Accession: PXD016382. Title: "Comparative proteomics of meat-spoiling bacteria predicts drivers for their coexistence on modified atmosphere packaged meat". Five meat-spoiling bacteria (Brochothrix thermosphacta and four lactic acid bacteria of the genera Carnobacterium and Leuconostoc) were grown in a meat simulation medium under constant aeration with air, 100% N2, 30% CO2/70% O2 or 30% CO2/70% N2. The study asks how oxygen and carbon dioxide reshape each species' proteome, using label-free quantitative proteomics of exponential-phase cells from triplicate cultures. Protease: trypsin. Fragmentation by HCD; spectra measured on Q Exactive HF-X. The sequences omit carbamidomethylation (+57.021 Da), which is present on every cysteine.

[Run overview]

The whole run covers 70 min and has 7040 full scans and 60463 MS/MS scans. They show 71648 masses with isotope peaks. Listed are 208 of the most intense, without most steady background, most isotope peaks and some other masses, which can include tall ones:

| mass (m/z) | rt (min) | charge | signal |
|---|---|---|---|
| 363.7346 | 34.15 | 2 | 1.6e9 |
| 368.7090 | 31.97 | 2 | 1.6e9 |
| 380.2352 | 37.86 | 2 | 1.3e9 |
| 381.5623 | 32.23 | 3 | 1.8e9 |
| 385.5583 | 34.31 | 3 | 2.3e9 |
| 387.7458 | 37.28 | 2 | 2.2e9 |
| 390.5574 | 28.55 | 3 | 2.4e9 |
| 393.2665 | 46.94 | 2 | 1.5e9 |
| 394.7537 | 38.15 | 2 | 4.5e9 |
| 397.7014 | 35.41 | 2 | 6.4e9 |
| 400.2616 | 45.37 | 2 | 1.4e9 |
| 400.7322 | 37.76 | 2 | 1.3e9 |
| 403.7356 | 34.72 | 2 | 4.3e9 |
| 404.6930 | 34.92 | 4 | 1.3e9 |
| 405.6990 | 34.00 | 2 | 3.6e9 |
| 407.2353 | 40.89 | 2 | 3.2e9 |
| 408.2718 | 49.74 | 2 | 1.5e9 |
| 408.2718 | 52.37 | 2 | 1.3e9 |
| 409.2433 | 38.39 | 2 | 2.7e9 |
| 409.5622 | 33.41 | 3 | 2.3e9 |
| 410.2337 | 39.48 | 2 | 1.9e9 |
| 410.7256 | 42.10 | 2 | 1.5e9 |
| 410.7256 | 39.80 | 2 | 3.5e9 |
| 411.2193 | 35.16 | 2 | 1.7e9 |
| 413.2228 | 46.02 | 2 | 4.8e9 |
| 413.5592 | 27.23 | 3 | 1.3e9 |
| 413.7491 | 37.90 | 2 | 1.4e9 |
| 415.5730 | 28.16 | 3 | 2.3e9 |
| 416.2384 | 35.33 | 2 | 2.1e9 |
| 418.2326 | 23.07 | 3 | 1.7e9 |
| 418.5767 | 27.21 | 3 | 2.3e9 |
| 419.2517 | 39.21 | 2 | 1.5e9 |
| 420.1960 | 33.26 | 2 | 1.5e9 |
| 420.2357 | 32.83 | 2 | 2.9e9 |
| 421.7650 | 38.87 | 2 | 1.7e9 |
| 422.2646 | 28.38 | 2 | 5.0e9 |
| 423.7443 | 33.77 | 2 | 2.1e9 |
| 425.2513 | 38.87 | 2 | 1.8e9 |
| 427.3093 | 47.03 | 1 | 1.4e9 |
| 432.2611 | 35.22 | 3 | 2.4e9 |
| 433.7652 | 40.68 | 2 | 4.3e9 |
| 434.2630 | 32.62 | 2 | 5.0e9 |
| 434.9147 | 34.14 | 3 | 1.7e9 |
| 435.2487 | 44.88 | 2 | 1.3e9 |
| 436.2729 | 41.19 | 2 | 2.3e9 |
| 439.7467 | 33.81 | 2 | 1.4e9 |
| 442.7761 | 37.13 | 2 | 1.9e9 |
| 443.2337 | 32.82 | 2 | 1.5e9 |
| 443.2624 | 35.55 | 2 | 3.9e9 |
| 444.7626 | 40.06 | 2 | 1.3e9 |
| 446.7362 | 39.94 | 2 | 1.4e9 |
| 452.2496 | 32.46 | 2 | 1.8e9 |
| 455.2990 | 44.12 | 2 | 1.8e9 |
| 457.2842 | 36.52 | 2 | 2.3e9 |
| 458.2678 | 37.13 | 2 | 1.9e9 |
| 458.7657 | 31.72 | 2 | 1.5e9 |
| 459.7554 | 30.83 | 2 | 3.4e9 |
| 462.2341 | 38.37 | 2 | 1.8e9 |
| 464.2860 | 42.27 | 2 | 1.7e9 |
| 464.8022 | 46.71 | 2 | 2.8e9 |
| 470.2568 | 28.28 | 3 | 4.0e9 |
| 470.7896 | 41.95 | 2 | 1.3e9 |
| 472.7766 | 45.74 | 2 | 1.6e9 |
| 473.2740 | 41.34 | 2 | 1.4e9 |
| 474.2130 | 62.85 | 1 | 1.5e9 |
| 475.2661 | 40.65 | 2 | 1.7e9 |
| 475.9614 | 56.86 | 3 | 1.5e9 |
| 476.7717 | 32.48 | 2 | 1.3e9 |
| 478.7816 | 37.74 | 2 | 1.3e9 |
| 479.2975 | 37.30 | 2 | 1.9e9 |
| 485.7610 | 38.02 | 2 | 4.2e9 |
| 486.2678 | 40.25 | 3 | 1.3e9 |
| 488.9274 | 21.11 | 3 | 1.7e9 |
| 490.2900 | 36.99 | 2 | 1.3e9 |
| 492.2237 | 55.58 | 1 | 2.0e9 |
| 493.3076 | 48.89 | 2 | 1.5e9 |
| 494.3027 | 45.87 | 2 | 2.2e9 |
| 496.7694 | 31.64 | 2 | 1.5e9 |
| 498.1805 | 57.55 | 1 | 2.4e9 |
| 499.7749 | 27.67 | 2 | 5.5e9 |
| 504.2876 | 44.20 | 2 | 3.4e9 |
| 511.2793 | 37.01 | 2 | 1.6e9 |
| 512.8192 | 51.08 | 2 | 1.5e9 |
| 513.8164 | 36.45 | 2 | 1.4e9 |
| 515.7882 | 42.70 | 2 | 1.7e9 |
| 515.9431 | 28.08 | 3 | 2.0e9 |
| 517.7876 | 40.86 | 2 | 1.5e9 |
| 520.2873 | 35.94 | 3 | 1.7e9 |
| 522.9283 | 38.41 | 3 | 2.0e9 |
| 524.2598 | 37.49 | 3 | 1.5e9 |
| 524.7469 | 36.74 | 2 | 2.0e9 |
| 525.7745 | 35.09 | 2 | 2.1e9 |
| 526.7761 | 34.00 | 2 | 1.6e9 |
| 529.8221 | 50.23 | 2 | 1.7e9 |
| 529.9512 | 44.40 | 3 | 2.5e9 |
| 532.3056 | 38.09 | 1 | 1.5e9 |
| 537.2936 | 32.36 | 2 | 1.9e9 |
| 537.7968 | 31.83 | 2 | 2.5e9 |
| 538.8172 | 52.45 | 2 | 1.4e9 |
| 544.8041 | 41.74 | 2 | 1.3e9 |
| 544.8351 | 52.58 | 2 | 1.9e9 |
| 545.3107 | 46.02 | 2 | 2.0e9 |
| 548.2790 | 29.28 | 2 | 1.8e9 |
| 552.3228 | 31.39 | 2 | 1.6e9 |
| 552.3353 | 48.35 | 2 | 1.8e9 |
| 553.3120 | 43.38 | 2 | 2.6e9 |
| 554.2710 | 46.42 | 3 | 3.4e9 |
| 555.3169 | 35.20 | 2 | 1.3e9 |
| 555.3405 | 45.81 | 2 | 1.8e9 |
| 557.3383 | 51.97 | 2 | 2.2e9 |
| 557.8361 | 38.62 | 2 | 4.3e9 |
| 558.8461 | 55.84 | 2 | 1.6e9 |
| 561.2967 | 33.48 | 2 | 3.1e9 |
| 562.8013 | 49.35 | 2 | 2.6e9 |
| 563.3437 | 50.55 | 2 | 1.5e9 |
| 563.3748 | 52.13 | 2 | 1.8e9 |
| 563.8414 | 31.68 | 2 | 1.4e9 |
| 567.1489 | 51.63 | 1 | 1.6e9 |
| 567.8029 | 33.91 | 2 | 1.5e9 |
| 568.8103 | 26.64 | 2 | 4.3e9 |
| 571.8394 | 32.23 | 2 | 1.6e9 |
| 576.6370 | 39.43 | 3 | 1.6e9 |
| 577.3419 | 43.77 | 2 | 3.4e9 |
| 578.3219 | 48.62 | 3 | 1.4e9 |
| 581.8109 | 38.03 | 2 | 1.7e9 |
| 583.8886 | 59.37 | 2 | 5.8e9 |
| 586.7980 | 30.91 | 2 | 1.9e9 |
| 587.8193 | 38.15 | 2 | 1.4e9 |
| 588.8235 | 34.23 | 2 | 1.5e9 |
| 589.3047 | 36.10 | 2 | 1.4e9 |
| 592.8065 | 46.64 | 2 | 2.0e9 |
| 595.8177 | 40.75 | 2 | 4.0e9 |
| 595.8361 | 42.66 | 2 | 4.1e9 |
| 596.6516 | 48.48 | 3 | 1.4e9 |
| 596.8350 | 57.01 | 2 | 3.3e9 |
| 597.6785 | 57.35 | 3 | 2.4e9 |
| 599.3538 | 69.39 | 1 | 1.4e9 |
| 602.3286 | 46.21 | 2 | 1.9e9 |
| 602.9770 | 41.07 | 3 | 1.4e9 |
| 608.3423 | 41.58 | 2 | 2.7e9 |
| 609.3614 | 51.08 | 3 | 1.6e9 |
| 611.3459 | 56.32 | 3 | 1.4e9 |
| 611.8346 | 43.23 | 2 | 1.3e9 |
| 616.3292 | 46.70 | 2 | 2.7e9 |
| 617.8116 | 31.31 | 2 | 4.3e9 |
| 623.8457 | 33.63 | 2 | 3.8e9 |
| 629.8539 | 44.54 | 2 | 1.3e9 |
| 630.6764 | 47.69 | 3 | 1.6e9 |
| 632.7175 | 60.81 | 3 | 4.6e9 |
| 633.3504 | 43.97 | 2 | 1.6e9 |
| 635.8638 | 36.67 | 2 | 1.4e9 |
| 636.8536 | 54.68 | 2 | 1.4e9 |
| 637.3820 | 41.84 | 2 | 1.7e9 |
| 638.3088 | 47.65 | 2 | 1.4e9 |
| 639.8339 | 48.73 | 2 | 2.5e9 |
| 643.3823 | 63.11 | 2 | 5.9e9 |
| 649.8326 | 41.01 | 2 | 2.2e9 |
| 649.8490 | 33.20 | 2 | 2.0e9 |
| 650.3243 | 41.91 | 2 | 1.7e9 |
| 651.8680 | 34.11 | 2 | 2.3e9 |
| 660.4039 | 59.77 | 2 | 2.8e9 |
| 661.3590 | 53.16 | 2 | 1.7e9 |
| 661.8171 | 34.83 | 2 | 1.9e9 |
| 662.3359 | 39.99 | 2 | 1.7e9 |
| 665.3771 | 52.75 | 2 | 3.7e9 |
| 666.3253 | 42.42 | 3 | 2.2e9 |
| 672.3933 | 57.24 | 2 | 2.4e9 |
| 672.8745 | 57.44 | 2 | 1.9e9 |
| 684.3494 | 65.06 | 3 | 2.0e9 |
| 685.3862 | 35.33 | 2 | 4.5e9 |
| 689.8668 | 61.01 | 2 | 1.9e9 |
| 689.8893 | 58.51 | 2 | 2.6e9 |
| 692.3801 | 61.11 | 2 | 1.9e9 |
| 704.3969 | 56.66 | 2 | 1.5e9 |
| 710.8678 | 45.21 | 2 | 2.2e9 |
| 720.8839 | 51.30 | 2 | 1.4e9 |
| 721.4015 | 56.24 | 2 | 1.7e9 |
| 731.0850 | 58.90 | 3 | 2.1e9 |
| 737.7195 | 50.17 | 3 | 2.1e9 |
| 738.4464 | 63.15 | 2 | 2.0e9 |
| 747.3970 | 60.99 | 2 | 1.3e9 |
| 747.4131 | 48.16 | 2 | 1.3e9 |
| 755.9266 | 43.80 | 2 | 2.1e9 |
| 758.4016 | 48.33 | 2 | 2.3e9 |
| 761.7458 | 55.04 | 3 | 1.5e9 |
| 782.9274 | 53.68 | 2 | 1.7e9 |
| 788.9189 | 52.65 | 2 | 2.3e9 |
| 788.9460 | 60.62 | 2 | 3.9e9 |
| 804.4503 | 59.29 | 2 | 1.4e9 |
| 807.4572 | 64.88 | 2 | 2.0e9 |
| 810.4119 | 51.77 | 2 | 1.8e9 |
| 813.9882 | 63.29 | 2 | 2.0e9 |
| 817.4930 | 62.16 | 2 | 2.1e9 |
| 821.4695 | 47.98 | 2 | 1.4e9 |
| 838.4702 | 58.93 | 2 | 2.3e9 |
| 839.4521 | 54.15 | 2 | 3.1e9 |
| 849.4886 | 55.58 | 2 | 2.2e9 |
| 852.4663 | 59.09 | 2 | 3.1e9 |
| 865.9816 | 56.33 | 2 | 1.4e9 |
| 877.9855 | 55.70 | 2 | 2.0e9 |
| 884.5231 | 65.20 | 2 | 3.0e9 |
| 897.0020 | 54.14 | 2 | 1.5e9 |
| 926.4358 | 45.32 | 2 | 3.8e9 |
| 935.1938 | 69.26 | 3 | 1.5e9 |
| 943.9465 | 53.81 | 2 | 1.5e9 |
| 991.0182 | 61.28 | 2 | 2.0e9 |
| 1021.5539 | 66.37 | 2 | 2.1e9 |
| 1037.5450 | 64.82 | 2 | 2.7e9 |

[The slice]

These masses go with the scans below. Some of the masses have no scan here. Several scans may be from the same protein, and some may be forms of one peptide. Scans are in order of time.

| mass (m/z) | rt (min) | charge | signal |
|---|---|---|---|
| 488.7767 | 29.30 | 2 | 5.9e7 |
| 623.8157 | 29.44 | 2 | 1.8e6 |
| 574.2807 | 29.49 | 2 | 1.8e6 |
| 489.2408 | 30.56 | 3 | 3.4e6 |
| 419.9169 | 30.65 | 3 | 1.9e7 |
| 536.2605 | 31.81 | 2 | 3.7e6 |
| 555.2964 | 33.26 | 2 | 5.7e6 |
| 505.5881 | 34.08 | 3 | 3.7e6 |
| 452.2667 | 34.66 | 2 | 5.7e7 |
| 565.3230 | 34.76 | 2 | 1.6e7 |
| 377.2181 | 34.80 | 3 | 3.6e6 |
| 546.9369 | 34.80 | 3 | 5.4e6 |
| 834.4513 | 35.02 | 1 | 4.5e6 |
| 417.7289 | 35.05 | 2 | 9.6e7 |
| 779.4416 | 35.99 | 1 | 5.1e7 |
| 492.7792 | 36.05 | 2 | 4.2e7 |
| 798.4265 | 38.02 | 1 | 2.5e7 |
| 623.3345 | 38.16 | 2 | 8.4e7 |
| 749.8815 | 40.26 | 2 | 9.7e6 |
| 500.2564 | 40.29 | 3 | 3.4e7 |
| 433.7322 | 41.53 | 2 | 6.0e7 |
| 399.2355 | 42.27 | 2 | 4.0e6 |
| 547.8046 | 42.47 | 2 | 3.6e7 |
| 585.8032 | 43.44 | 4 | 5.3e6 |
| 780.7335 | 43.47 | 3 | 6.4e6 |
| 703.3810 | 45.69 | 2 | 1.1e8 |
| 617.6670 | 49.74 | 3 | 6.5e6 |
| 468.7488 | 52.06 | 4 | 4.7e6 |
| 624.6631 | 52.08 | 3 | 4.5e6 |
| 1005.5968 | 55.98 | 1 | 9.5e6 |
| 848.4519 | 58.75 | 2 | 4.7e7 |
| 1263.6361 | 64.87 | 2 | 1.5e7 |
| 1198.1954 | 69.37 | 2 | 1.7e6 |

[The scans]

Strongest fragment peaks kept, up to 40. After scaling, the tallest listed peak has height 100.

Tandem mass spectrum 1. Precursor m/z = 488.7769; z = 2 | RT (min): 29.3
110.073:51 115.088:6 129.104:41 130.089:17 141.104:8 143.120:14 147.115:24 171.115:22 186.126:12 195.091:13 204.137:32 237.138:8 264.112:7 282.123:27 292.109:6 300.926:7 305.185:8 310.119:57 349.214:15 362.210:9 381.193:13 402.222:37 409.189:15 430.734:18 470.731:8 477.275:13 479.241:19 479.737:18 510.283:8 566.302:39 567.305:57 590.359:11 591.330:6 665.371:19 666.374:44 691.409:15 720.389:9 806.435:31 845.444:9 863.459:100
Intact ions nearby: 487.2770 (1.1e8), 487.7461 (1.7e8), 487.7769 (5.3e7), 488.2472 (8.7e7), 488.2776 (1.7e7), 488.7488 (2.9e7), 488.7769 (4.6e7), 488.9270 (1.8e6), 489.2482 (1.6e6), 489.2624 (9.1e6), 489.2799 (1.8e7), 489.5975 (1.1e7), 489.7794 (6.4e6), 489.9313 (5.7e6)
Annotated peaks:
147.115 → y1 +K
349.214 → y3 +TT
477.275 → y4 +Q
590.359 → y5 +I
691.409 → y6 +T
806.435 → y7 +D
863.459 → y8 +G
171.115 → b2 +IG
129.104 → y1-H2O
130.089 → y1-NH3
845.444 → y8-H2O
143.120 → a2
Proposed peptide: IGDTIQTTK
Probability correct: 99%
Next best: none found
Protein: UDP-N-acetylmuramoyl-L-alanyl-D-glutamate--2,6-diaminopimelate ligase (murE, A0A1D2LWG4)

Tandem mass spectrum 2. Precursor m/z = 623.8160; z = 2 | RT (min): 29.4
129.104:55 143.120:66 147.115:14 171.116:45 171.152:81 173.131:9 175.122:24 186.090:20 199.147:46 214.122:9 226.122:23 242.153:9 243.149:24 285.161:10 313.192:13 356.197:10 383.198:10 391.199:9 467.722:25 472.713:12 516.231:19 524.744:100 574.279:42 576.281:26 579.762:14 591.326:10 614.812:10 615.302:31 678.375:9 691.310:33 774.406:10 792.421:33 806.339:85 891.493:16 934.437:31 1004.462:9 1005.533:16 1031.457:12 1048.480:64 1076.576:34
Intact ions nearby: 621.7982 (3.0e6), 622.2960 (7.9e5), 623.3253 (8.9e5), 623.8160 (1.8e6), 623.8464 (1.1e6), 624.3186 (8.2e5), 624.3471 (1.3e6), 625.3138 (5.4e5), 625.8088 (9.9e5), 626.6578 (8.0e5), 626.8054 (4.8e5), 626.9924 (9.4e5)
Annotated peaks:
175.122 → y1 +R
391.199 → y3 +SE
576.281 → y5 +NA
691.310 → y6 +D
806.339 → y7 +D
934.437 → y8 +K
467.722 → y8(2+)
1048.480 → y9 +N
524.744 → y9(2+)
574.279 → y10(2+) +V
199.147 → b2 +VV
313.192 → b3 +N
1031.457 → y9-NH3
516.231 → y9-NH3(2+)
171.152 → a2
614.812 → precursor-H2O(2+)
615.302 → precursor-NH3(2+)
186.090 → int NA
214.122 → int VN
243.149 → int NK
Proposed peptide: VVNKDDNASER
Probability correct: 99%
Next best: none found
Protein: UDP-N-acetylmuramoyl-L-alanyl-D-glutamate--2,6-diaminopimelate ligase (murE, A0A1D2LWG4)

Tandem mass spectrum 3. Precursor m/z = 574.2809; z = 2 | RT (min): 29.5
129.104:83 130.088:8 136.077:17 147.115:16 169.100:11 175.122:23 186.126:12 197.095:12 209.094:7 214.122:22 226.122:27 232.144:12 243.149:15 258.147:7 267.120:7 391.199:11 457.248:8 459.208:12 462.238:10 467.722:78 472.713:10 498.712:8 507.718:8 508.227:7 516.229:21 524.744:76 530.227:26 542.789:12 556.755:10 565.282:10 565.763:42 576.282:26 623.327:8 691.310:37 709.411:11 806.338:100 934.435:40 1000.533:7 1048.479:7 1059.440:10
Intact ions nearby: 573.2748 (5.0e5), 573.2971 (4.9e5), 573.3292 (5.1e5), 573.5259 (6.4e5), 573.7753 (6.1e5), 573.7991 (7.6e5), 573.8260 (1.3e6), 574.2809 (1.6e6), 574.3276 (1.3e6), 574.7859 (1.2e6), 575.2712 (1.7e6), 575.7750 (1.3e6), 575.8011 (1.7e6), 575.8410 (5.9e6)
Compared with scan 2, this peptide measures about 99.07 Da lighter. The peaks in common include scan 2's y3, y5, y6, y7, y8, y8(2+), y9 and y9(2+). Moved by the same mass: that scan's b3 to 214.122 (b2 here).
Annotated peaks:
175.122 → y1 +R
391.199 → y3 +SE
462.238 → y4 +A
576.282 → y5 +N
691.310 → y6 +D
806.338 → y7 +D
934.435 → y8 +K
467.722 → y8(2+)
1048.479 → y9 +N
524.744 → y9(2+)
214.122 → b2 +VN
457.248 → b4 +KD
459.208 → y8-NH3(2+)
516.229 → y9-NH3(2+)
197.095 → b2-NH3
186.126 → a2
565.763 → precursor-NH3(2+)
243.149 → int NK
Proposed peptide: VNKDDNASER
Probability correct: 99%
Next best: none found
Protein: UDP-N-acetylmuramoyl-L-alanyl-D-glutamate--2,6-diaminopimelate ligase (murE, A0A1D2LWG4)

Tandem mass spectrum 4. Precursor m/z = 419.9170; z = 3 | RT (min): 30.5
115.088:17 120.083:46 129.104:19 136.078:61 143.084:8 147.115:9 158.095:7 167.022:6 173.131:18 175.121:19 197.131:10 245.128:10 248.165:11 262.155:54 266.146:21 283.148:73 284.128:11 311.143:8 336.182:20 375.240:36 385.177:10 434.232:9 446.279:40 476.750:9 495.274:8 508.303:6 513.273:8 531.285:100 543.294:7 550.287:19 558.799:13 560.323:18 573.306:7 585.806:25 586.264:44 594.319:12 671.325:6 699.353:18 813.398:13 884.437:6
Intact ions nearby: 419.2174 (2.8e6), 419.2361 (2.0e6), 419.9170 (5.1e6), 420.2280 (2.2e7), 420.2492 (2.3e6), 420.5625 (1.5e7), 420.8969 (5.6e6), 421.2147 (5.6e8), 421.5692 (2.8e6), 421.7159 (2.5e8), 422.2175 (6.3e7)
Annotated peaks:
147.115 → y1 +K
508.303 → y8(2+)
513.273 → b4
495.274 → b4-H2O
Proposed peptide: EINRLDLEKK
Probability correct: 70%
Next best: none found
Protein: Thymidylate kinase (tmk, A0A1D2KF56), if the peptide is right

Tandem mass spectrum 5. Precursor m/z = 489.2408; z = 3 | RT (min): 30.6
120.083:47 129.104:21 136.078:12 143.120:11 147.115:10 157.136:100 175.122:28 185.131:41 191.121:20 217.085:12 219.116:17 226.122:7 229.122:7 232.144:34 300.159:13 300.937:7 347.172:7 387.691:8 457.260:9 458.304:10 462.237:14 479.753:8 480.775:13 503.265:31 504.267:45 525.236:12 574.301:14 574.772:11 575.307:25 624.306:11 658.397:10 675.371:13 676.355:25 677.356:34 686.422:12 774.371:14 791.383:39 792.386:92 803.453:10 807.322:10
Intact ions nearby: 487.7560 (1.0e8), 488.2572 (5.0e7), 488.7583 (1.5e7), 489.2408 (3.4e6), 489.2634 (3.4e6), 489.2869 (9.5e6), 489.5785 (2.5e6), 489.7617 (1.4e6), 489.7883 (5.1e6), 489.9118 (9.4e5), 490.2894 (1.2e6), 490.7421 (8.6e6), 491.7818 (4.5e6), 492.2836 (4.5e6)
Annotated peaks:
175.122 → y1 +R
462.237 → y4 +ASE
807.322 → y7 +DDN[Deamidated]
525.236 → y9(2+) +NK
574.772 → y10(2+) +V
624.306 → y11(2+) +V
219.116 → b2 +FA
191.121 → a2
120.083 → imm(F)
Proposed peptide: FAVVNKDDN[Deamidated]ASER
Probability correct: 80%
Next best: none found
Protein: UDP-N-acetylmuramoyl-L-alanyl-D-glutamate--2,6-diaminopimelate ligase (murE, A0A1D2LWG4), if the peptide is right

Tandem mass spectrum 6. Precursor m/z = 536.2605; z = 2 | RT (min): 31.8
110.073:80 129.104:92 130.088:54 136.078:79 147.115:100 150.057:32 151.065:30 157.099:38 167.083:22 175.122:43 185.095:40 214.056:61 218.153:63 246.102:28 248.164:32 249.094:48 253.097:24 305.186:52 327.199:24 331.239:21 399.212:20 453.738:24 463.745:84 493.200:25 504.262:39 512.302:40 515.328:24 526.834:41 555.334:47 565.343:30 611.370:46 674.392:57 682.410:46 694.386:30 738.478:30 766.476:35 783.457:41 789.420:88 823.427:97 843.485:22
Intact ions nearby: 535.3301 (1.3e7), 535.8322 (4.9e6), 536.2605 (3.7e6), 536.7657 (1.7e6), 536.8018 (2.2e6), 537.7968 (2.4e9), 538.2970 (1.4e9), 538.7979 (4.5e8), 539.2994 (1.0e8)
Annotated peaks:
147.115 → y1 +K
218.153 → y2 +A
331.239 → y3 +I
565.343 → y5 +YA
694.386 → y6 +E
823.427 → y7 +E
249.094 → b2 +TM[Oxidation]
129.104 → y1-H2O
130.088 → y1-NH3
185.095 → b2-CH4SO
504.262 → precursor-CH4SO(2+)
493.200 → int EEYA
136.078 → imm(Y)
Proposed peptide: TM[Oxidation]EEYAIAK
Probability correct: 90%
Next best: none found
Protein: UDP-N-acetylmuramoyl-L-alanyl-D-glutamate--2,6-diaminopimelate ligase (murE, A0A1D2LWG4)

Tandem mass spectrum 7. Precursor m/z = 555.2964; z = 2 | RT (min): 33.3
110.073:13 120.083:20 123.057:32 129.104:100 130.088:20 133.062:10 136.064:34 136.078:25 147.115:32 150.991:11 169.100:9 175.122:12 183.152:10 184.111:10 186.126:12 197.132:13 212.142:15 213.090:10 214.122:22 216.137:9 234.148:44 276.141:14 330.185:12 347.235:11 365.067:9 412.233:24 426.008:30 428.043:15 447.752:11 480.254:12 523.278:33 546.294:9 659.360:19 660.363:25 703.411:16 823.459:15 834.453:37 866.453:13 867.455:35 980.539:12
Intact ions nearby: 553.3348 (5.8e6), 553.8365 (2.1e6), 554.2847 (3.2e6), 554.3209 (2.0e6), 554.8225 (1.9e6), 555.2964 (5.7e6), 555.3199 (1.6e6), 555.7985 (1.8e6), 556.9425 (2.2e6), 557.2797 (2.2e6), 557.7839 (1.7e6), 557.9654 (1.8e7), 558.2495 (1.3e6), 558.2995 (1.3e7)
Annotated peaks:
147.115 → y1 +K
234.148 → y2 +S
347.235 → y3 +L
703.411 → y6 +NEL
834.453 → y7 +M
276.141 → b2 +M[Oxidation]K
129.104 → y1-H2O
130.088 → y1-NH3
216.137 → y2-H2O
212.142 → b2-CH4SO
546.294 → precursor-H2O(2+)
Proposed peptide: M[Oxidation]KMNELLSK
Probability correct: 99%
Next best: none found
Protein: UDP-N-acetylmuramoyl-L-alanyl-D-glutamate--2,6-diaminopimelate ligase (murE, A0A1D2LWG4)

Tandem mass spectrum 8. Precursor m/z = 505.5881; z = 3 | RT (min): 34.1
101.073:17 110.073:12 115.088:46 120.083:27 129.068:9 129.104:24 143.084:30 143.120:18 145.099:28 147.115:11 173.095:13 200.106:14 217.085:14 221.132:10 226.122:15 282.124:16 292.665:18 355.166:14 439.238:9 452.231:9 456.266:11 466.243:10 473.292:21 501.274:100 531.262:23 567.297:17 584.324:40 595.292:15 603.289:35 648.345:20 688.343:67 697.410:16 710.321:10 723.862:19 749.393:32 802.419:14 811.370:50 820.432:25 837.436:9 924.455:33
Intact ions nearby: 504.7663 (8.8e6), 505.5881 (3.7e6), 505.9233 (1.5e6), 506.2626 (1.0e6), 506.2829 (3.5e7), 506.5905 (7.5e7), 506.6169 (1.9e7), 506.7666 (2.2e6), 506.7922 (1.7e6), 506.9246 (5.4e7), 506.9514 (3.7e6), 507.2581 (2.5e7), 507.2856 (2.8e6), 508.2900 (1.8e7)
Annotated peaks:
147.115 → y1 +K
217.085 → b2 +TD
110.073 → imm(H)
Proposed peptide: TDLNAQALEHM[Oxidation]QK
Probability correct: 60%
Next best: none found
Protein: Putative tetratricopeptide repeat family protein (YrrB) (BTBSAS_110055, A0A2X0QDH7), if the peptide is right

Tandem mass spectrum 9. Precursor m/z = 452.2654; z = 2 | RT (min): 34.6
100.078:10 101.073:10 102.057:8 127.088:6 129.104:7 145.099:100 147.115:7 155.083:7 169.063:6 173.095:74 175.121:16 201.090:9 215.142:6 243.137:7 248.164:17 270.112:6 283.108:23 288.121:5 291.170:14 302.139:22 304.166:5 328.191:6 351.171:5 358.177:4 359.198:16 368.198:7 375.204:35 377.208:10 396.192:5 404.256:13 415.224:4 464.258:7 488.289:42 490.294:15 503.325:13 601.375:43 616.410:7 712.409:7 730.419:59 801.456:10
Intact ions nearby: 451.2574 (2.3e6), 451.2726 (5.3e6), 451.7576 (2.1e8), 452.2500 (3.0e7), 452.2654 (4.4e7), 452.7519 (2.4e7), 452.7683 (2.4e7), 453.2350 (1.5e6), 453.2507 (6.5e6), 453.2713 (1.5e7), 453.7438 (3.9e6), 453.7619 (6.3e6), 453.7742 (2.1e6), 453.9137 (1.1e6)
Annotated peaks:
147.115 → y1 +K
291.170 → y3 +SG
404.256 → y4 +I
503.325 → y5 +V
616.410 → y6 +I
173.095 → b2 +AT
288.121 → b3 +D
129.104 → y1-H2O
155.083 → b2-H2O
270.112 → b3-H2O
145.099 → a2
328.191 → int DIV
Proposed peptide: ATDIVISGK
Probability correct: 90%
Next best: none found
Protein: UDP-N-acetylmuramoyl-L-alanyl-D-glutamate--2,6-diaminopimelate ligase (murE, A0A1D2LWG4)
Further peaks fit a co-eluting peptide: TAELIAER, charge 2, m/z 451.75; its peaks: y1 175.121, b3 302.139, y2 304.166, y3 375.204, b4 415.224, y4 488.289, y5 601.375, y6 730.419, y7 801.456

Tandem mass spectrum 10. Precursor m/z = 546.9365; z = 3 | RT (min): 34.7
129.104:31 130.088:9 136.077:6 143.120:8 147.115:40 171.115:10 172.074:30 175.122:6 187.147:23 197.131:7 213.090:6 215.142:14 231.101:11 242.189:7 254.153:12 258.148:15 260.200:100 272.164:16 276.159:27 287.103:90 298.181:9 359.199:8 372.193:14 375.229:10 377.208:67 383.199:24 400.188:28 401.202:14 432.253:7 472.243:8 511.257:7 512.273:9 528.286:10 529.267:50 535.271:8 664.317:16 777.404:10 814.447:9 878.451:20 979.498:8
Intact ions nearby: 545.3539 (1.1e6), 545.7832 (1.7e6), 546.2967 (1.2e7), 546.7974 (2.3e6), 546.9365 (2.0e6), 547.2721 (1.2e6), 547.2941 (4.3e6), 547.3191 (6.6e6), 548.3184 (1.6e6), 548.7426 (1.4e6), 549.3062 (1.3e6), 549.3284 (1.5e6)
Annotated peaks: none made
Proposed peptide: none found

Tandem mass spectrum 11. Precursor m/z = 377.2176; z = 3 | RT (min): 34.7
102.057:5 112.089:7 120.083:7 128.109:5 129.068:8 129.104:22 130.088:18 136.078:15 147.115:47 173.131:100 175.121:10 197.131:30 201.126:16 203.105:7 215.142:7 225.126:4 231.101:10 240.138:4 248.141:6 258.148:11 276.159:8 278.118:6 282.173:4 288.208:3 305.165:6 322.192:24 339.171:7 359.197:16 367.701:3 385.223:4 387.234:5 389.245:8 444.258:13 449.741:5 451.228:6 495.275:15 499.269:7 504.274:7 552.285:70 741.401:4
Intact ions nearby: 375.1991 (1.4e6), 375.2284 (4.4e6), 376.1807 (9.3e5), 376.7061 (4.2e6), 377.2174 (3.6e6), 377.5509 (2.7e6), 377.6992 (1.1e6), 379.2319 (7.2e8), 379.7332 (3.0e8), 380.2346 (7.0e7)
Annotated peaks:
147.115 → y1 +K
276.159 → y2 +E
389.245 → y3 +L
504.274 → y4 +D
387.234 → y6(2+) +RL
444.258 → y7(2+) +N
741.401 → b6
129.104 → y1-H2O
130.088 → y1-NH3
258.148 → y2-H2O
225.126 → b2-H2O
339.171 → b3-H2O
495.275 → b4-H2O
248.141 → b4-H2O(2+)
102.057 → a1
215.142 → a2
385.223 → int RLD
499.269 → int NRLD
112.089 → imm(R-NH3)
Proposed peptide: EINRLDLEK
Probability correct: 99%
Next best: none found
Protein: Thymidylate kinase (tmk, A0A1D2KF56)

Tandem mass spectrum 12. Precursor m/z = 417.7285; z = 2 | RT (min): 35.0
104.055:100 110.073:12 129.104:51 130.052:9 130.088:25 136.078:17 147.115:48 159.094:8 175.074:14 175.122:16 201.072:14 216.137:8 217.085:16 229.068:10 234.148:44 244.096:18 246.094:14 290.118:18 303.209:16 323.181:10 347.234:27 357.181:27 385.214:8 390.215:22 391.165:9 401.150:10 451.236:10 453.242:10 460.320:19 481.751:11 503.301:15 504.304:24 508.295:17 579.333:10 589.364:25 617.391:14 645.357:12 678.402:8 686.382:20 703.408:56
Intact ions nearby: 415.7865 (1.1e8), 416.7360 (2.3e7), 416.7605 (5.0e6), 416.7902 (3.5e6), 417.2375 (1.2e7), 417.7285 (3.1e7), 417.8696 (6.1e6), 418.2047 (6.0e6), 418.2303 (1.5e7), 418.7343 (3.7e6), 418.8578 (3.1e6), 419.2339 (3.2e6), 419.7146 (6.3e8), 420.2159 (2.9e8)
Relative to scan 7, this peptide measures about 275.14 Da lighter. The peaks in common include scan 7's y1, y2, y3 and y6.
Annotated peaks:
147.115 → y1 +K
234.148 → y2 +S
347.234 → y3 +L
460.320 → y4 +L
589.364 → y5 +E
703.408 → y6 +N
246.094 → b2 +MN
129.104 → y1-H2O
130.088 → y1-NH3
216.137 → y2-H2O
686.382 → y6-NH3
229.068 → b2-NH3
244.096 → int NE
357.181 → int NEL
104.055 → imm(M)
Proposed peptide: MNELLSK
Probability correct: 99%
Next best: none found
Protein: UDP-N-acetylmuramoyl-L-alanyl-D-glutamate--2,6-diaminopimelate ligase (murE, A0A1D2LWG4)

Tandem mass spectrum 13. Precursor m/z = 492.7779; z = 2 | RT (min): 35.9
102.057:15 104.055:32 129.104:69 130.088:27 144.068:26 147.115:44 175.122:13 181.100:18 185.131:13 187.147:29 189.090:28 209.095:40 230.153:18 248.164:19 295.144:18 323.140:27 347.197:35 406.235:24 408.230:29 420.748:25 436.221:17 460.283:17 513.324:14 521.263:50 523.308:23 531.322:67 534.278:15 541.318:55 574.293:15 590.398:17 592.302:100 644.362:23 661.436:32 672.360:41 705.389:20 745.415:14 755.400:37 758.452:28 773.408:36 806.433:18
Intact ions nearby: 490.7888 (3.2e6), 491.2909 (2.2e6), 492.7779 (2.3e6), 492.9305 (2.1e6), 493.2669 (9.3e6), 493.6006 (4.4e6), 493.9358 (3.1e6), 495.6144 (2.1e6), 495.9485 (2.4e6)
Annotated peaks:
147.115 → y1 +K
347.197 → y3 +AE
460.283 → y4 +I
531.322 → y5 +A
758.452 → y8 +GGI
129.104 → y1-H2O
130.088 → y1-NH3
209.095 → b2-H2O
323.140 → b4-H2O
436.221 → b5-H2O
102.057 → a1
Proposed peptide: EPGGIAIAEK
Probability correct: 99%
Next best: none found
Protein: Thymidylate kinase (tmk, A0A1D2KF56)

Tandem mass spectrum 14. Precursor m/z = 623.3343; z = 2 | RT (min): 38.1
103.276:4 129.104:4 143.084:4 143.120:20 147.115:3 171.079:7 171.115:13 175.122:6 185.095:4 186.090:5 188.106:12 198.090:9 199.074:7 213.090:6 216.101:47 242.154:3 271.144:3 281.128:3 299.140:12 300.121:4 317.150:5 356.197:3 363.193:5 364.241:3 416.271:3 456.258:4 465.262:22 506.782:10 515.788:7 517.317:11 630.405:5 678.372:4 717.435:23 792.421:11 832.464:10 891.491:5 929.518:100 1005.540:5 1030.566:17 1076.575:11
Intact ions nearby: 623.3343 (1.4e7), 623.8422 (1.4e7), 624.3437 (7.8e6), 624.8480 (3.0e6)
Annotated peaks:
175.122 → y1 +R
416.271 → y3 +LQ
517.317 → y4 +T
630.405 → y5 +L
717.435 → y6 +S
832.464 → y7 +D
929.518 → y8 +P
465.262 → y8(2+)
1030.566 → y9 +T
515.788 → y9(2+)
216.101 → b2 +NT
317.150 → b3 +T
456.258 → y8-H2O(2+)
506.782 → y9-H2O(2+)
198.090 → b2-H2O
199.074 → b2-NH3
299.140 → b3-H2O
300.121 → b3-NH3
188.106 → a2
185.095 → int PD-CO
213.090 → int PD
Proposed peptide: NTTPDSLTLQR
Probability correct: 99%
Next best: none found
Protein: UDP-N-acetylmuramoyl-L-alanyl-D-glutamate--2,6-diaminopimelate ligase (murE, A0A1D2LWG4)
Further peaks fit a co-eluting peptide: AVANVNTTISEK, charge 2, m/z 623.85; its peaks: y1 147.115, b2 171.115, b3 242.154, b4 356.197, y3 363.193, y6 678.372, y7 792.421, y8 891.491, y9 1005.540, y10 1076.575

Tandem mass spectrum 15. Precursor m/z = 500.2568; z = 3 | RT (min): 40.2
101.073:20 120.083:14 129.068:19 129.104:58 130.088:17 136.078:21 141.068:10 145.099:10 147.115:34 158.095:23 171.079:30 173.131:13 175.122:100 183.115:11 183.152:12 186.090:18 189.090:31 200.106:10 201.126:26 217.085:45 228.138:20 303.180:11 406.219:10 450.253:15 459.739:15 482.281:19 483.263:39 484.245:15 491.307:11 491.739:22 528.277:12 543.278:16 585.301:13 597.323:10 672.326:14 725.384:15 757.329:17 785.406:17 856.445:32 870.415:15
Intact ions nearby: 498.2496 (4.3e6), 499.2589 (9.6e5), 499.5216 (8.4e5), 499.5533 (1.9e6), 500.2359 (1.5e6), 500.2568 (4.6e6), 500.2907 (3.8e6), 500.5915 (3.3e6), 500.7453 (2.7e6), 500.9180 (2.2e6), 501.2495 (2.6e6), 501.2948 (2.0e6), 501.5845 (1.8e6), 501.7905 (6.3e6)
Annotated peaks:
147.115 → y1 +K
406.219 → y3 +MQ
543.278 → y4 +H
672.326 → y5 +E
785.406 → y6 +L
856.445 → y7 +A
528.277 → y9(2+) +AQ
585.301 → y10(2+) +N
217.085 → b2 +TD
129.104 → y1-H2O
130.088 → y1-NH3
484.245 → y8-NH3(2+)
189.090 → a2
101.073 → imm(Q)
Proposed peptide: TDLNAQALEHMQK
Probability correct: 99%
Next best: none found
Protein: Putative tetratricopeptide repeat family protein (YrrB) (BTBSAS_110055, A0A2X0QDH7)

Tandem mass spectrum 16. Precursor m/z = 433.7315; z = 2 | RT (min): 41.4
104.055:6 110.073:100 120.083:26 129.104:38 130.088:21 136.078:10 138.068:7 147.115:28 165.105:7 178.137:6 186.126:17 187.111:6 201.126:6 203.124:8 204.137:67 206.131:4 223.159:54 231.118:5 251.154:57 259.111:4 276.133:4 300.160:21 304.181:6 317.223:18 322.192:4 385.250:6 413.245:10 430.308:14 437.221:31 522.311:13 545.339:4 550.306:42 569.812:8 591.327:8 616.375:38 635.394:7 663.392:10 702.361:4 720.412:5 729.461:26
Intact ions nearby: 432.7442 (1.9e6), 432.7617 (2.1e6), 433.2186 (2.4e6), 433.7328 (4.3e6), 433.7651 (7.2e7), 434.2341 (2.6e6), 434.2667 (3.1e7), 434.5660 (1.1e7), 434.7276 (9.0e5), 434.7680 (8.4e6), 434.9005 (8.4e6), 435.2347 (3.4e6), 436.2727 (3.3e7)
Annotated peaks:
147.115 → y1 +K
591.327 → y5
276.133 → b2 +FQ
130.088 → y1-NH3
702.361 → y6-NH3
259.111 → b2-NH3
104.055 → imm(M)
120.083 → imm(F)
Proposed peptide: FQMALEK
Probability correct: 80%
Next best: none found
Protein: Putative tetratricopeptide repeat family protein (YrrB) (BTBSAS_110055, A0A2X0QDH7), if the peptide is right

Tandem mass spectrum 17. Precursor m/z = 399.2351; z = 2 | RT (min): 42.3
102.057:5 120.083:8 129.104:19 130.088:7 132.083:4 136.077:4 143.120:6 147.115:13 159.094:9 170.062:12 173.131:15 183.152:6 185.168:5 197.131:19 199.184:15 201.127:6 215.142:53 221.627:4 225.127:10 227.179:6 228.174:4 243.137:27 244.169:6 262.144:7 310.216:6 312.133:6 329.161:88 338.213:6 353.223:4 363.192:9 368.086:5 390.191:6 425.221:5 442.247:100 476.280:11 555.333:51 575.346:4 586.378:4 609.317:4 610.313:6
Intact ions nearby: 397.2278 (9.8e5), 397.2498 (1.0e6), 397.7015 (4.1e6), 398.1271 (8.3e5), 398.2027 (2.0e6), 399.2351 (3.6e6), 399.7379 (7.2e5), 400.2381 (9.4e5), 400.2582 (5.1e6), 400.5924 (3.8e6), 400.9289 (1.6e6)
Annotated peaks:
147.115 → y1 +K
442.247 → y4 +SHA
221.627 → y4(2+)
555.333 → y5 +L
243.137 → b2 +EI
129.104 → y1-H2O
130.088 → y1-NH3
201.127 → y2-NH3
425.221 → y4-NH3
225.127 → b2-H2O
338.213 → b3-H2O
102.057 → a1
215.142 → a2
199.184 → int IL-CO
227.179 → int IL
Proposed peptide: EILSHAK
Probability correct: 75%
Next best: none found
Protein: Bacteriocin immunity protein (KII88_04230, A0AB35FYU9, Leuconostoc gelidum), if the peptide is right

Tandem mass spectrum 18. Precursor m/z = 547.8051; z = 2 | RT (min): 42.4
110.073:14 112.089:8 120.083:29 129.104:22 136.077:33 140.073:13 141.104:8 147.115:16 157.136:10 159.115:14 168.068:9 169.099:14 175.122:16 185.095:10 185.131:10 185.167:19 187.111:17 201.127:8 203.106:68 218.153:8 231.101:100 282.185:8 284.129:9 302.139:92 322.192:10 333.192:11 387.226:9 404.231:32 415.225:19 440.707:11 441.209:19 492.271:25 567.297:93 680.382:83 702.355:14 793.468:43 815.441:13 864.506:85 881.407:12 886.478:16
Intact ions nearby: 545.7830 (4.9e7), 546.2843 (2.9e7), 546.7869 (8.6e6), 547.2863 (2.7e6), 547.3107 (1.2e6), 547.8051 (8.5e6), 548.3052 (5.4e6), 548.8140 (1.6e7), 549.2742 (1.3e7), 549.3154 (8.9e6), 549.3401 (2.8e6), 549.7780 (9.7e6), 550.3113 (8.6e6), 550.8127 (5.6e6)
Annotated peaks:
175.122 → y1 +R
333.192 → y3 +AS
404.231 → y4 +A
567.297 → y5 +Y
680.382 → y6 +L
793.468 → y7 +L
864.506 → y8 +A
231.101 → b2 +TE
302.139 → b3 +A
415.225 → b4 +L
284.129 → b3-H2O
815.441 → b8-H2O
203.106 → a2
387.226 → a4
157.136 → int AL-CO
185.131 → int AL
112.089 → imm(R-NH3)
136.077 → imm(Y)
Proposed peptide: TEALLYAASR
Probability correct: 99%
Next best: none found
Protein: Thymidylate kinase (tmk, A0A1D2KF56)

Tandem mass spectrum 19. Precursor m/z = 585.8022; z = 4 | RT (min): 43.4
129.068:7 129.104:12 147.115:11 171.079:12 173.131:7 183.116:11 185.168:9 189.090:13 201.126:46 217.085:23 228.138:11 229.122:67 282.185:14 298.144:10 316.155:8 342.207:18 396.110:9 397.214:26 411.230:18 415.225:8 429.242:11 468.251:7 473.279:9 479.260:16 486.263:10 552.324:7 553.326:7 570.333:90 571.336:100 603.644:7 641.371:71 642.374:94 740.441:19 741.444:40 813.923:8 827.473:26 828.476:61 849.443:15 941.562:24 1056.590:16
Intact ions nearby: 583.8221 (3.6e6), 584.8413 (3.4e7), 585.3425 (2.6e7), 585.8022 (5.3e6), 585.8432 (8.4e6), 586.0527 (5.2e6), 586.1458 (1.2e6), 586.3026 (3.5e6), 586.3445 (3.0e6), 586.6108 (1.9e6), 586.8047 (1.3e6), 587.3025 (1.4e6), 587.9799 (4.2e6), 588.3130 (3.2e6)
Annotated peaks:
147.115 → y1 +K
813.923 → y14(2+)
849.443 → y15(2+) +A
217.085 → b2 +TD
429.242 → y4-NH3
486.263 → y9-NH3(2+)
189.090 → a2
Proposed peptide: TDLNAQALEHMQKGEVEEAVK
Probability correct: 60%
Next best: none found
Protein: Putative tetratricopeptide repeat family protein (YrrB) (BTBSAS_110055, A0A2X0QDH7), if the peptide is right

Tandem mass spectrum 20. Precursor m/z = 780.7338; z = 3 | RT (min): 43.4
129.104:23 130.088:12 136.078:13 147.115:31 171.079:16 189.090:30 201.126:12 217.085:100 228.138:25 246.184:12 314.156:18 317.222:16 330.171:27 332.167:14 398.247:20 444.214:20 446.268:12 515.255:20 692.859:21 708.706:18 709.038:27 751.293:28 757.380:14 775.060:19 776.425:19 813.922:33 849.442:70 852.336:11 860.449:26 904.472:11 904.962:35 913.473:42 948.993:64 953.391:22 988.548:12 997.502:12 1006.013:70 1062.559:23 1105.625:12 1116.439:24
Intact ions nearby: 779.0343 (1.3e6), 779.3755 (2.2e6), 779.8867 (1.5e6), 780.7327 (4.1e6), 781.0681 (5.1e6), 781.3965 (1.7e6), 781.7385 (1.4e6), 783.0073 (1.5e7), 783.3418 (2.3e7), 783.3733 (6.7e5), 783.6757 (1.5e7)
Against scan 15, the neutral mass is about 841.43 Da heavier. The peaks in common include that scan's b2 and y1. Moved by the same mass, divided by the ion's charge: that scan's y9(2+) to 948.993 (y17(2+) here), y10(2+) to 1006.013 (y18(2+) here).
Annotated peaks:
147.115 → y1 +K
246.184 → y2 +V
317.222 → y3 +A
446.268 → y4 +E
860.449 → y8
988.548 → y9 +K
692.859 → y12(2+) +HMQ
757.380 → y13(2+) +E
813.922 → y14(2+) +L
849.442 → y15(2+) +A
913.473 → y16(2+) +Q
948.993 → y17(2+) +A
1006.013 → y18(2+) +N
1062.559 → y19(2+) +L
708.706 → y19(3+)
217.085 → b2 +TD
330.171 → b3 +L
444.214 → b4 +N
515.255 → b5 +A
129.104 → y1-H2O
130.088 → y1-NH3
904.472 → y16-H2O(2+)
904.962 → y16-NH3(2+)
997.502 → y18-NH3(2+)
189.090 → a2
775.060 → precursor-NH3(3+)
228.138 → int LN
709.038 → y19(3+) M+1
Proposed peptide: TDLNAQALEHMQKGEVEEAVK
Probability correct: 99%
Next best: none found
Protein: Putative tetratricopeptide repeat family protein (YrrB) (BTBSAS_110055, A0A2X0QDH7)

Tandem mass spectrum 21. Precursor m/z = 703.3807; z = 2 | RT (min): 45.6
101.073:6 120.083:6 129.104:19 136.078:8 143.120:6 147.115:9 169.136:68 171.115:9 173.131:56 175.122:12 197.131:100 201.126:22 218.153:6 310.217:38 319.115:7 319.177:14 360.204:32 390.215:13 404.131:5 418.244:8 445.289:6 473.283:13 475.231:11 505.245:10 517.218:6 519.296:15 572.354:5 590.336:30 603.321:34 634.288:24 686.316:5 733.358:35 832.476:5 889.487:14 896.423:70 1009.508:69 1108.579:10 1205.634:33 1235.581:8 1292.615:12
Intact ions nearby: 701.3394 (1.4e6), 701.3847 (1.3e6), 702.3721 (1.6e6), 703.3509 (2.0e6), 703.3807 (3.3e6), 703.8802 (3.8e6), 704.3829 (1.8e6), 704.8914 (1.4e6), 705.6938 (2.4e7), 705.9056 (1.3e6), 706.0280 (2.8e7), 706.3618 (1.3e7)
Annotated peaks:
175.122 → y1 +R
390.215 → y3 +TN
505.245 → y4 +D
634.288 → y5 +E
733.358 → y6 +V
896.423 → y7 +Y
1009.508 → y8 +I
1108.579 → y9 +V
1205.634 → y10 +P
603.321 → y10(2+)
201.126 → b2 +TV
173.131 → a2
169.136 → int VP-CO
197.131 → int VP
310.217 → int PVI
473.283 → int PVIY
572.354 → int PVIYV
136.078 → imm(Y)
Proposed peptide: TVPVIYVEDTNR
Probability correct: 99%
Next best: none found
Protein: UDP-N-acetylmuramoyl-L-alanyl-D-glutamate--2,6-diaminopimelate ligase (murE, A0A1D2LWG4)

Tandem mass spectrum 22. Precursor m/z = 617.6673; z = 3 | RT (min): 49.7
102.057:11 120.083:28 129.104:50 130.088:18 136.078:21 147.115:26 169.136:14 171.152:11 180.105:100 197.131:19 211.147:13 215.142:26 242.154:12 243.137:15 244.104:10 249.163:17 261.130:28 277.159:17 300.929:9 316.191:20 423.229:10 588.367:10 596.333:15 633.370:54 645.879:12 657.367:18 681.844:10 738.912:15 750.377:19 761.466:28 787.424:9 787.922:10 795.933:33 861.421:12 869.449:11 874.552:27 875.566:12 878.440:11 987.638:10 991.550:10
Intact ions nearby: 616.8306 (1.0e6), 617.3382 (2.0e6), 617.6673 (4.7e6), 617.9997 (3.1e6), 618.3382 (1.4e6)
Annotated peaks:
147.115 → y1 +K
423.229 → y3 +FE
633.370 → y5 +PL
761.466 → y6 +K
874.552 → y7 +I
987.638 → y8 +I
588.367 → y10(2+) +ST
645.879 → y11(2+) +D
738.912 → y13(2+) +GE
795.933 → y14(2+) +N
869.449 → y15(2+) +M[Oxidation]
261.130 → b2 +LM[Oxidation]
129.104 → y1-H2O
130.088 → y1-NH3
787.424 → y14-NH3(2+)
197.131 → b2-CH4SO
596.333 → precursor-CH4SO(3+)
102.057 → imm(E)
120.083 → imm(F)
787.922 → y14-NH3(2+) M+1
Proposed peptide: LM[Oxidation]NGEDSTIIKPLFEK
Probability correct: 99%
Next best: none found
Protein: Putative tetratricopeptide repeat family protein (YrrB) (BTBSAS_110055, A0A2X0QDH7)

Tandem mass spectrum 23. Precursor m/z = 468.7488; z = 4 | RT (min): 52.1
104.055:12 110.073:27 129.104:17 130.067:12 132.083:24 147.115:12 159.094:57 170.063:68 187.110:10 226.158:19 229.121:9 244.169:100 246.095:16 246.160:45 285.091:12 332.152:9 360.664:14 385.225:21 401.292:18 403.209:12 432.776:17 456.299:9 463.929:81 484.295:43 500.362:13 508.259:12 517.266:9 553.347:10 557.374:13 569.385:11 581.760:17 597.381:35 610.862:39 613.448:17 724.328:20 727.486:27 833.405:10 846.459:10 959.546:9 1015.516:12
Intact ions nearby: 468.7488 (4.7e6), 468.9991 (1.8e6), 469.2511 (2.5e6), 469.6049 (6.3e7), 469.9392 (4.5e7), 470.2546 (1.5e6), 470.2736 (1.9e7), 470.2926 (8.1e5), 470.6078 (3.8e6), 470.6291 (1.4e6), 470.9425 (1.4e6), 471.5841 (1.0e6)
Annotated peaks:
246.160 → y2 +AR
724.328 → y6
581.760 → y10(2+)
385.225 → b3 +IRD
484.295 → b4 +V
597.381 → b5 +I
456.299 → a4
569.385 → a5
104.055 → imm(M)
110.073 → imm(H)
Proposed peptide: IRDVILDVSHTMMDAR
Probability correct: 90%
Next best: none found
Protein: Thymidylate kinase (tmk, A0A1D2KF56)

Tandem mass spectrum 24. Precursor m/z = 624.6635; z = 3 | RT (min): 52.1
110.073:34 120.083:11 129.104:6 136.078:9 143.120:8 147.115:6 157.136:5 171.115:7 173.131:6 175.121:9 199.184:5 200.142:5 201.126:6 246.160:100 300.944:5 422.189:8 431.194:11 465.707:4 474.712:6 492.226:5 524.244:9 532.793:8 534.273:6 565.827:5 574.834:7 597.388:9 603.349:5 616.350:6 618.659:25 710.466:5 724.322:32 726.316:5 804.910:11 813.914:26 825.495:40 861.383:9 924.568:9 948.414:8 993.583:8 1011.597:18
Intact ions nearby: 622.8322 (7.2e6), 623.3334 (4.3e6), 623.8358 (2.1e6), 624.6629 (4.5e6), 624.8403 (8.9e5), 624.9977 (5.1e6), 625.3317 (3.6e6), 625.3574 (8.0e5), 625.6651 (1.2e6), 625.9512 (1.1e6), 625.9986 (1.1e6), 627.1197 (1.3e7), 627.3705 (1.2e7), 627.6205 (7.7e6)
Annotated peaks:
175.121 → y1 +R
246.160 → y2 +A
492.226 → y4 +MD
724.322 → y6 +TM
861.383 → y7 +H
431.194 → y7(2+)
948.414 → y8 +S
474.712 → y8(2+)
524.244 → y9(2+) +V
710.466 → b6
825.495 → b7 +D
924.568 → b8 +V
1011.597 → b9 +S
574.834 → b10(2+) +H
813.914 → b14(2+)
422.189 → y7-H2O(2+)
465.707 → y8-H2O(2+)
993.583 → b9-H2O
565.827 → b10-H2O(2+)
616.350 → b11-H2O(2+)
804.910 → b14-H2O(2+)
618.659 → precursor-H2O(3+)
110.073 → imm(H)
Proposed peptide: IRDVILDVSHTMMDAR
Probability correct: 99%
Next best: none found
Protein: Thymidylate kinase (tmk, A0A1D2KF56)

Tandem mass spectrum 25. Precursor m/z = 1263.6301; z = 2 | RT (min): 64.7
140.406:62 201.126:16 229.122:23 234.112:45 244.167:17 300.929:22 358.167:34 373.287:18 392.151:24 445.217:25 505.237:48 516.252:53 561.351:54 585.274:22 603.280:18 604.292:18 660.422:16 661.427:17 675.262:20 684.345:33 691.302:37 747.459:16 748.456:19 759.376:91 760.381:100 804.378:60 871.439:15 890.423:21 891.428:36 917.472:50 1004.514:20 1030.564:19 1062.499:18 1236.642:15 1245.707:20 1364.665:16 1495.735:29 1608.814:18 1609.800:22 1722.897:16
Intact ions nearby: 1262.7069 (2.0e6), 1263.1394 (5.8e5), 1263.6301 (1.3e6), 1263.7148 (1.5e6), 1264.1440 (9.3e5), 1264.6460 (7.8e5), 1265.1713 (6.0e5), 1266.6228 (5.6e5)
Annotated peaks:
234.112 → y2 +TN
1364.665 → y12
1495.735 → y13 +M
1608.814 → y14 +I
229.122 → b2 +ID
358.167 → b3 +E
505.237 → b4 +F
917.472 → b8
1030.564 → b9 +I
201.126 → a2
392.151 → int DEF
Proposed peptide: IDEFIDALIMEDQTSKLESLTN as its M+1 isotope
Probability correct: 90%
Next best: none found
Protein: Peptide chain release factor 1 (prfA, A0A1D2KDG6)

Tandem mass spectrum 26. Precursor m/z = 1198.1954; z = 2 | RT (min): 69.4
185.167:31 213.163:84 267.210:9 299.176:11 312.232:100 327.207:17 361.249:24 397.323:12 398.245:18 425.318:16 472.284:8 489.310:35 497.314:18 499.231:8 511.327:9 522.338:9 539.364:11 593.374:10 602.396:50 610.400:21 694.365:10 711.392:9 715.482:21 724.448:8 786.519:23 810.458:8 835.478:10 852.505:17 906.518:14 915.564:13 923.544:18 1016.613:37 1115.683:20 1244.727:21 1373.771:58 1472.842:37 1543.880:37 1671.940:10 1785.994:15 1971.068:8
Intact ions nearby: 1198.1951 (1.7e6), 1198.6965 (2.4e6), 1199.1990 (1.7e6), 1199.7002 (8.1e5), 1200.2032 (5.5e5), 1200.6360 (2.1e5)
Annotated peaks:
361.249 → y3 +TLK
489.310 → y4 +Q
602.396 → y5 +I
715.482 → y6 +I
786.519 → y7 +A
915.564 → y8 +E
1016.613 → y9 +T
1115.683 → y10 +V
1244.727 → y11 +E
1373.771 → y12 +E
1472.842 → y13 +V
1543.880 → y14 +A
1671.940 → y15 +Q
1785.994 → y16 +N
1971.068 → y18 +NA
213.163 → b2 +IV
312.232 → b3 +V
425.318 → b4 +I
539.364 → b5 +N
610.400 → b6 +A
724.448 → b7 +N
852.505 → b8 +Q
923.544 → b9 +A
472.284 → y4-NH3
522.338 → b5-NH3
593.374 → b6-NH3
835.478 → b8-NH3
906.518 → b9-NH3
185.167 → a2
397.323 → a4
299.176 → int INA
327.207 → int VIN
398.245 → int VINA
Proposed peptide: IVVINANQAVEEVTEAIIQTLK
Probability correct: 99%
Next best: none found
Protein: Thymidylate kinase (tmk, A0A1D2KF56)

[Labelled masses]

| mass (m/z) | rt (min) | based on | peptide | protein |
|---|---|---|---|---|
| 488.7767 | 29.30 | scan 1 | IGDTIQTTK | murE |
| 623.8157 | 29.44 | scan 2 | VVNKDDNASER | murE |
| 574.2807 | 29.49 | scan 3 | VNKDDNASER | murE |
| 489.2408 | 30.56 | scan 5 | FAVVNKDDN[Deamidated]ASER (uncertain) | murE, if the peptide is right |
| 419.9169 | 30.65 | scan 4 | EINRLDLEKK (uncertain) | tmk, if the peptide is right |
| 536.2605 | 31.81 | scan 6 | TM[Oxidation]EEYAIAK | murE |
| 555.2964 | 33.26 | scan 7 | M[Oxidation]KMNELLSK | murE |
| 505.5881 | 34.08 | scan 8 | TDLNAQALEHM[Oxidation]QK (uncertain) | Putative tetratricopeptide repeat family protein (YrrB) (A0A2X0QDH7), if the peptide is right |
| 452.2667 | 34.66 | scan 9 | ATDIVISGK | murE |
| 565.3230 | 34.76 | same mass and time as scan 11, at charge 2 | EINRLDLEK | tmk |
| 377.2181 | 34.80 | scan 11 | EINRLDLEK | tmk |
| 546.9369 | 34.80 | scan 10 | unassigned | - |
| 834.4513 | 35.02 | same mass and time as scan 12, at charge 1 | MNELLSK | murE |
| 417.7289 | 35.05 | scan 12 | MNELLSK | murE |
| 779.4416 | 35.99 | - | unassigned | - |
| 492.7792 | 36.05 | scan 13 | EPGGIAIAEK | tmk |
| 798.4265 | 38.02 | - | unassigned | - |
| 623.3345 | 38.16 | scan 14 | NTTPDSLTLQR | murE |
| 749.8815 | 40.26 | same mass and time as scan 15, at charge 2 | TDLNAQALEHMQK | Putative tetratricopeptide repeat family protein (YrrB) (A0A2X0QDH7) |
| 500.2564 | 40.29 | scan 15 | TDLNAQALEHMQK | Putative tetratricopeptide repeat family protein (YrrB) (A0A2X0QDH7) |
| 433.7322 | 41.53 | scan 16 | FQMALEK (uncertain) | Putative tetratricopeptide repeat family protein (YrrB) (A0A2X0QDH7), if the peptide is right |
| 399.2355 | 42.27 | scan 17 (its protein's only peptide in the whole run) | EILSHAK (uncertain) | Bacteriocin immunity protein (A0AB35FYU9), if the peptide is right (rests on one peptide) |
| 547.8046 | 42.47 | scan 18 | TEALLYAASR | tmk |
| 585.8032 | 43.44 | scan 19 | TDLNAQALEHMQKGEVEEAVK (uncertain) | Putative tetratricopeptide repeat family protein (YrrB) (A0A2X0QDH7), if the peptide is right |
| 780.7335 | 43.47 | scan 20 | TDLNAQALEHMQKGEVEEAVK | Putative tetratricopeptide repeat family protein (YrrB) (A0A2X0QDH7) |
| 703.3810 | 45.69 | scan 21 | TVPVIYVEDTNR | murE |
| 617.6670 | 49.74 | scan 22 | LM[Oxidation]NGEDSTIIKPLFEK | Putative tetratricopeptide repeat family protein (YrrB) (A0A2X0QDH7) |
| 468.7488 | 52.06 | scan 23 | IRDVILDVSHTMMDAR | tmk |
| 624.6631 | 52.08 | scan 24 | IRDVILDVSHTMMDAR | tmk |
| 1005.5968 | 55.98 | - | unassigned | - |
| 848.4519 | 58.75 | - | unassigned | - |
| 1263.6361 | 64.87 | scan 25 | IDEFIDALIMEDQTSKLESLTN as its M+1 isotope | prfA |
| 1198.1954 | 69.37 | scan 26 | IVVINANQAVEEVTEAIIQTLK | tmk |

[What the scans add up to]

- Scans 1, 2, 3, 6, 7, 9, 12, 14 and 21: 9 peptides of UDP-N-acetylmuramoyl-L-alanyl-D-glutamate--2,6-diaminopimelate ligase (murE, A0A1D2LWG4). These scans cover residues 1-9, 73-84, 140-159, 209-217, 237-247 and 269-277 of its 488 residues. Scan 5 may belong here too.
- Scans 11, 13, 18, 23, 24 and 26: 5 peptides of Thymidylate kinase (tmk, A0A1D2KF56). These scans cover residues 41-76, 155-163 and 185-206 of its 220 residues. Scan 4 may belong here too.
- Scans 15, 20 and 22: 3 peptides of Putative tetratricopeptide repeat family protein (YrrB) (BTBSAS_110055, A0A2X0QDH7). These scans cover residues 2-22 and 182-197 of its 220 residues. Scans 8, 16 and 19 may belong here too.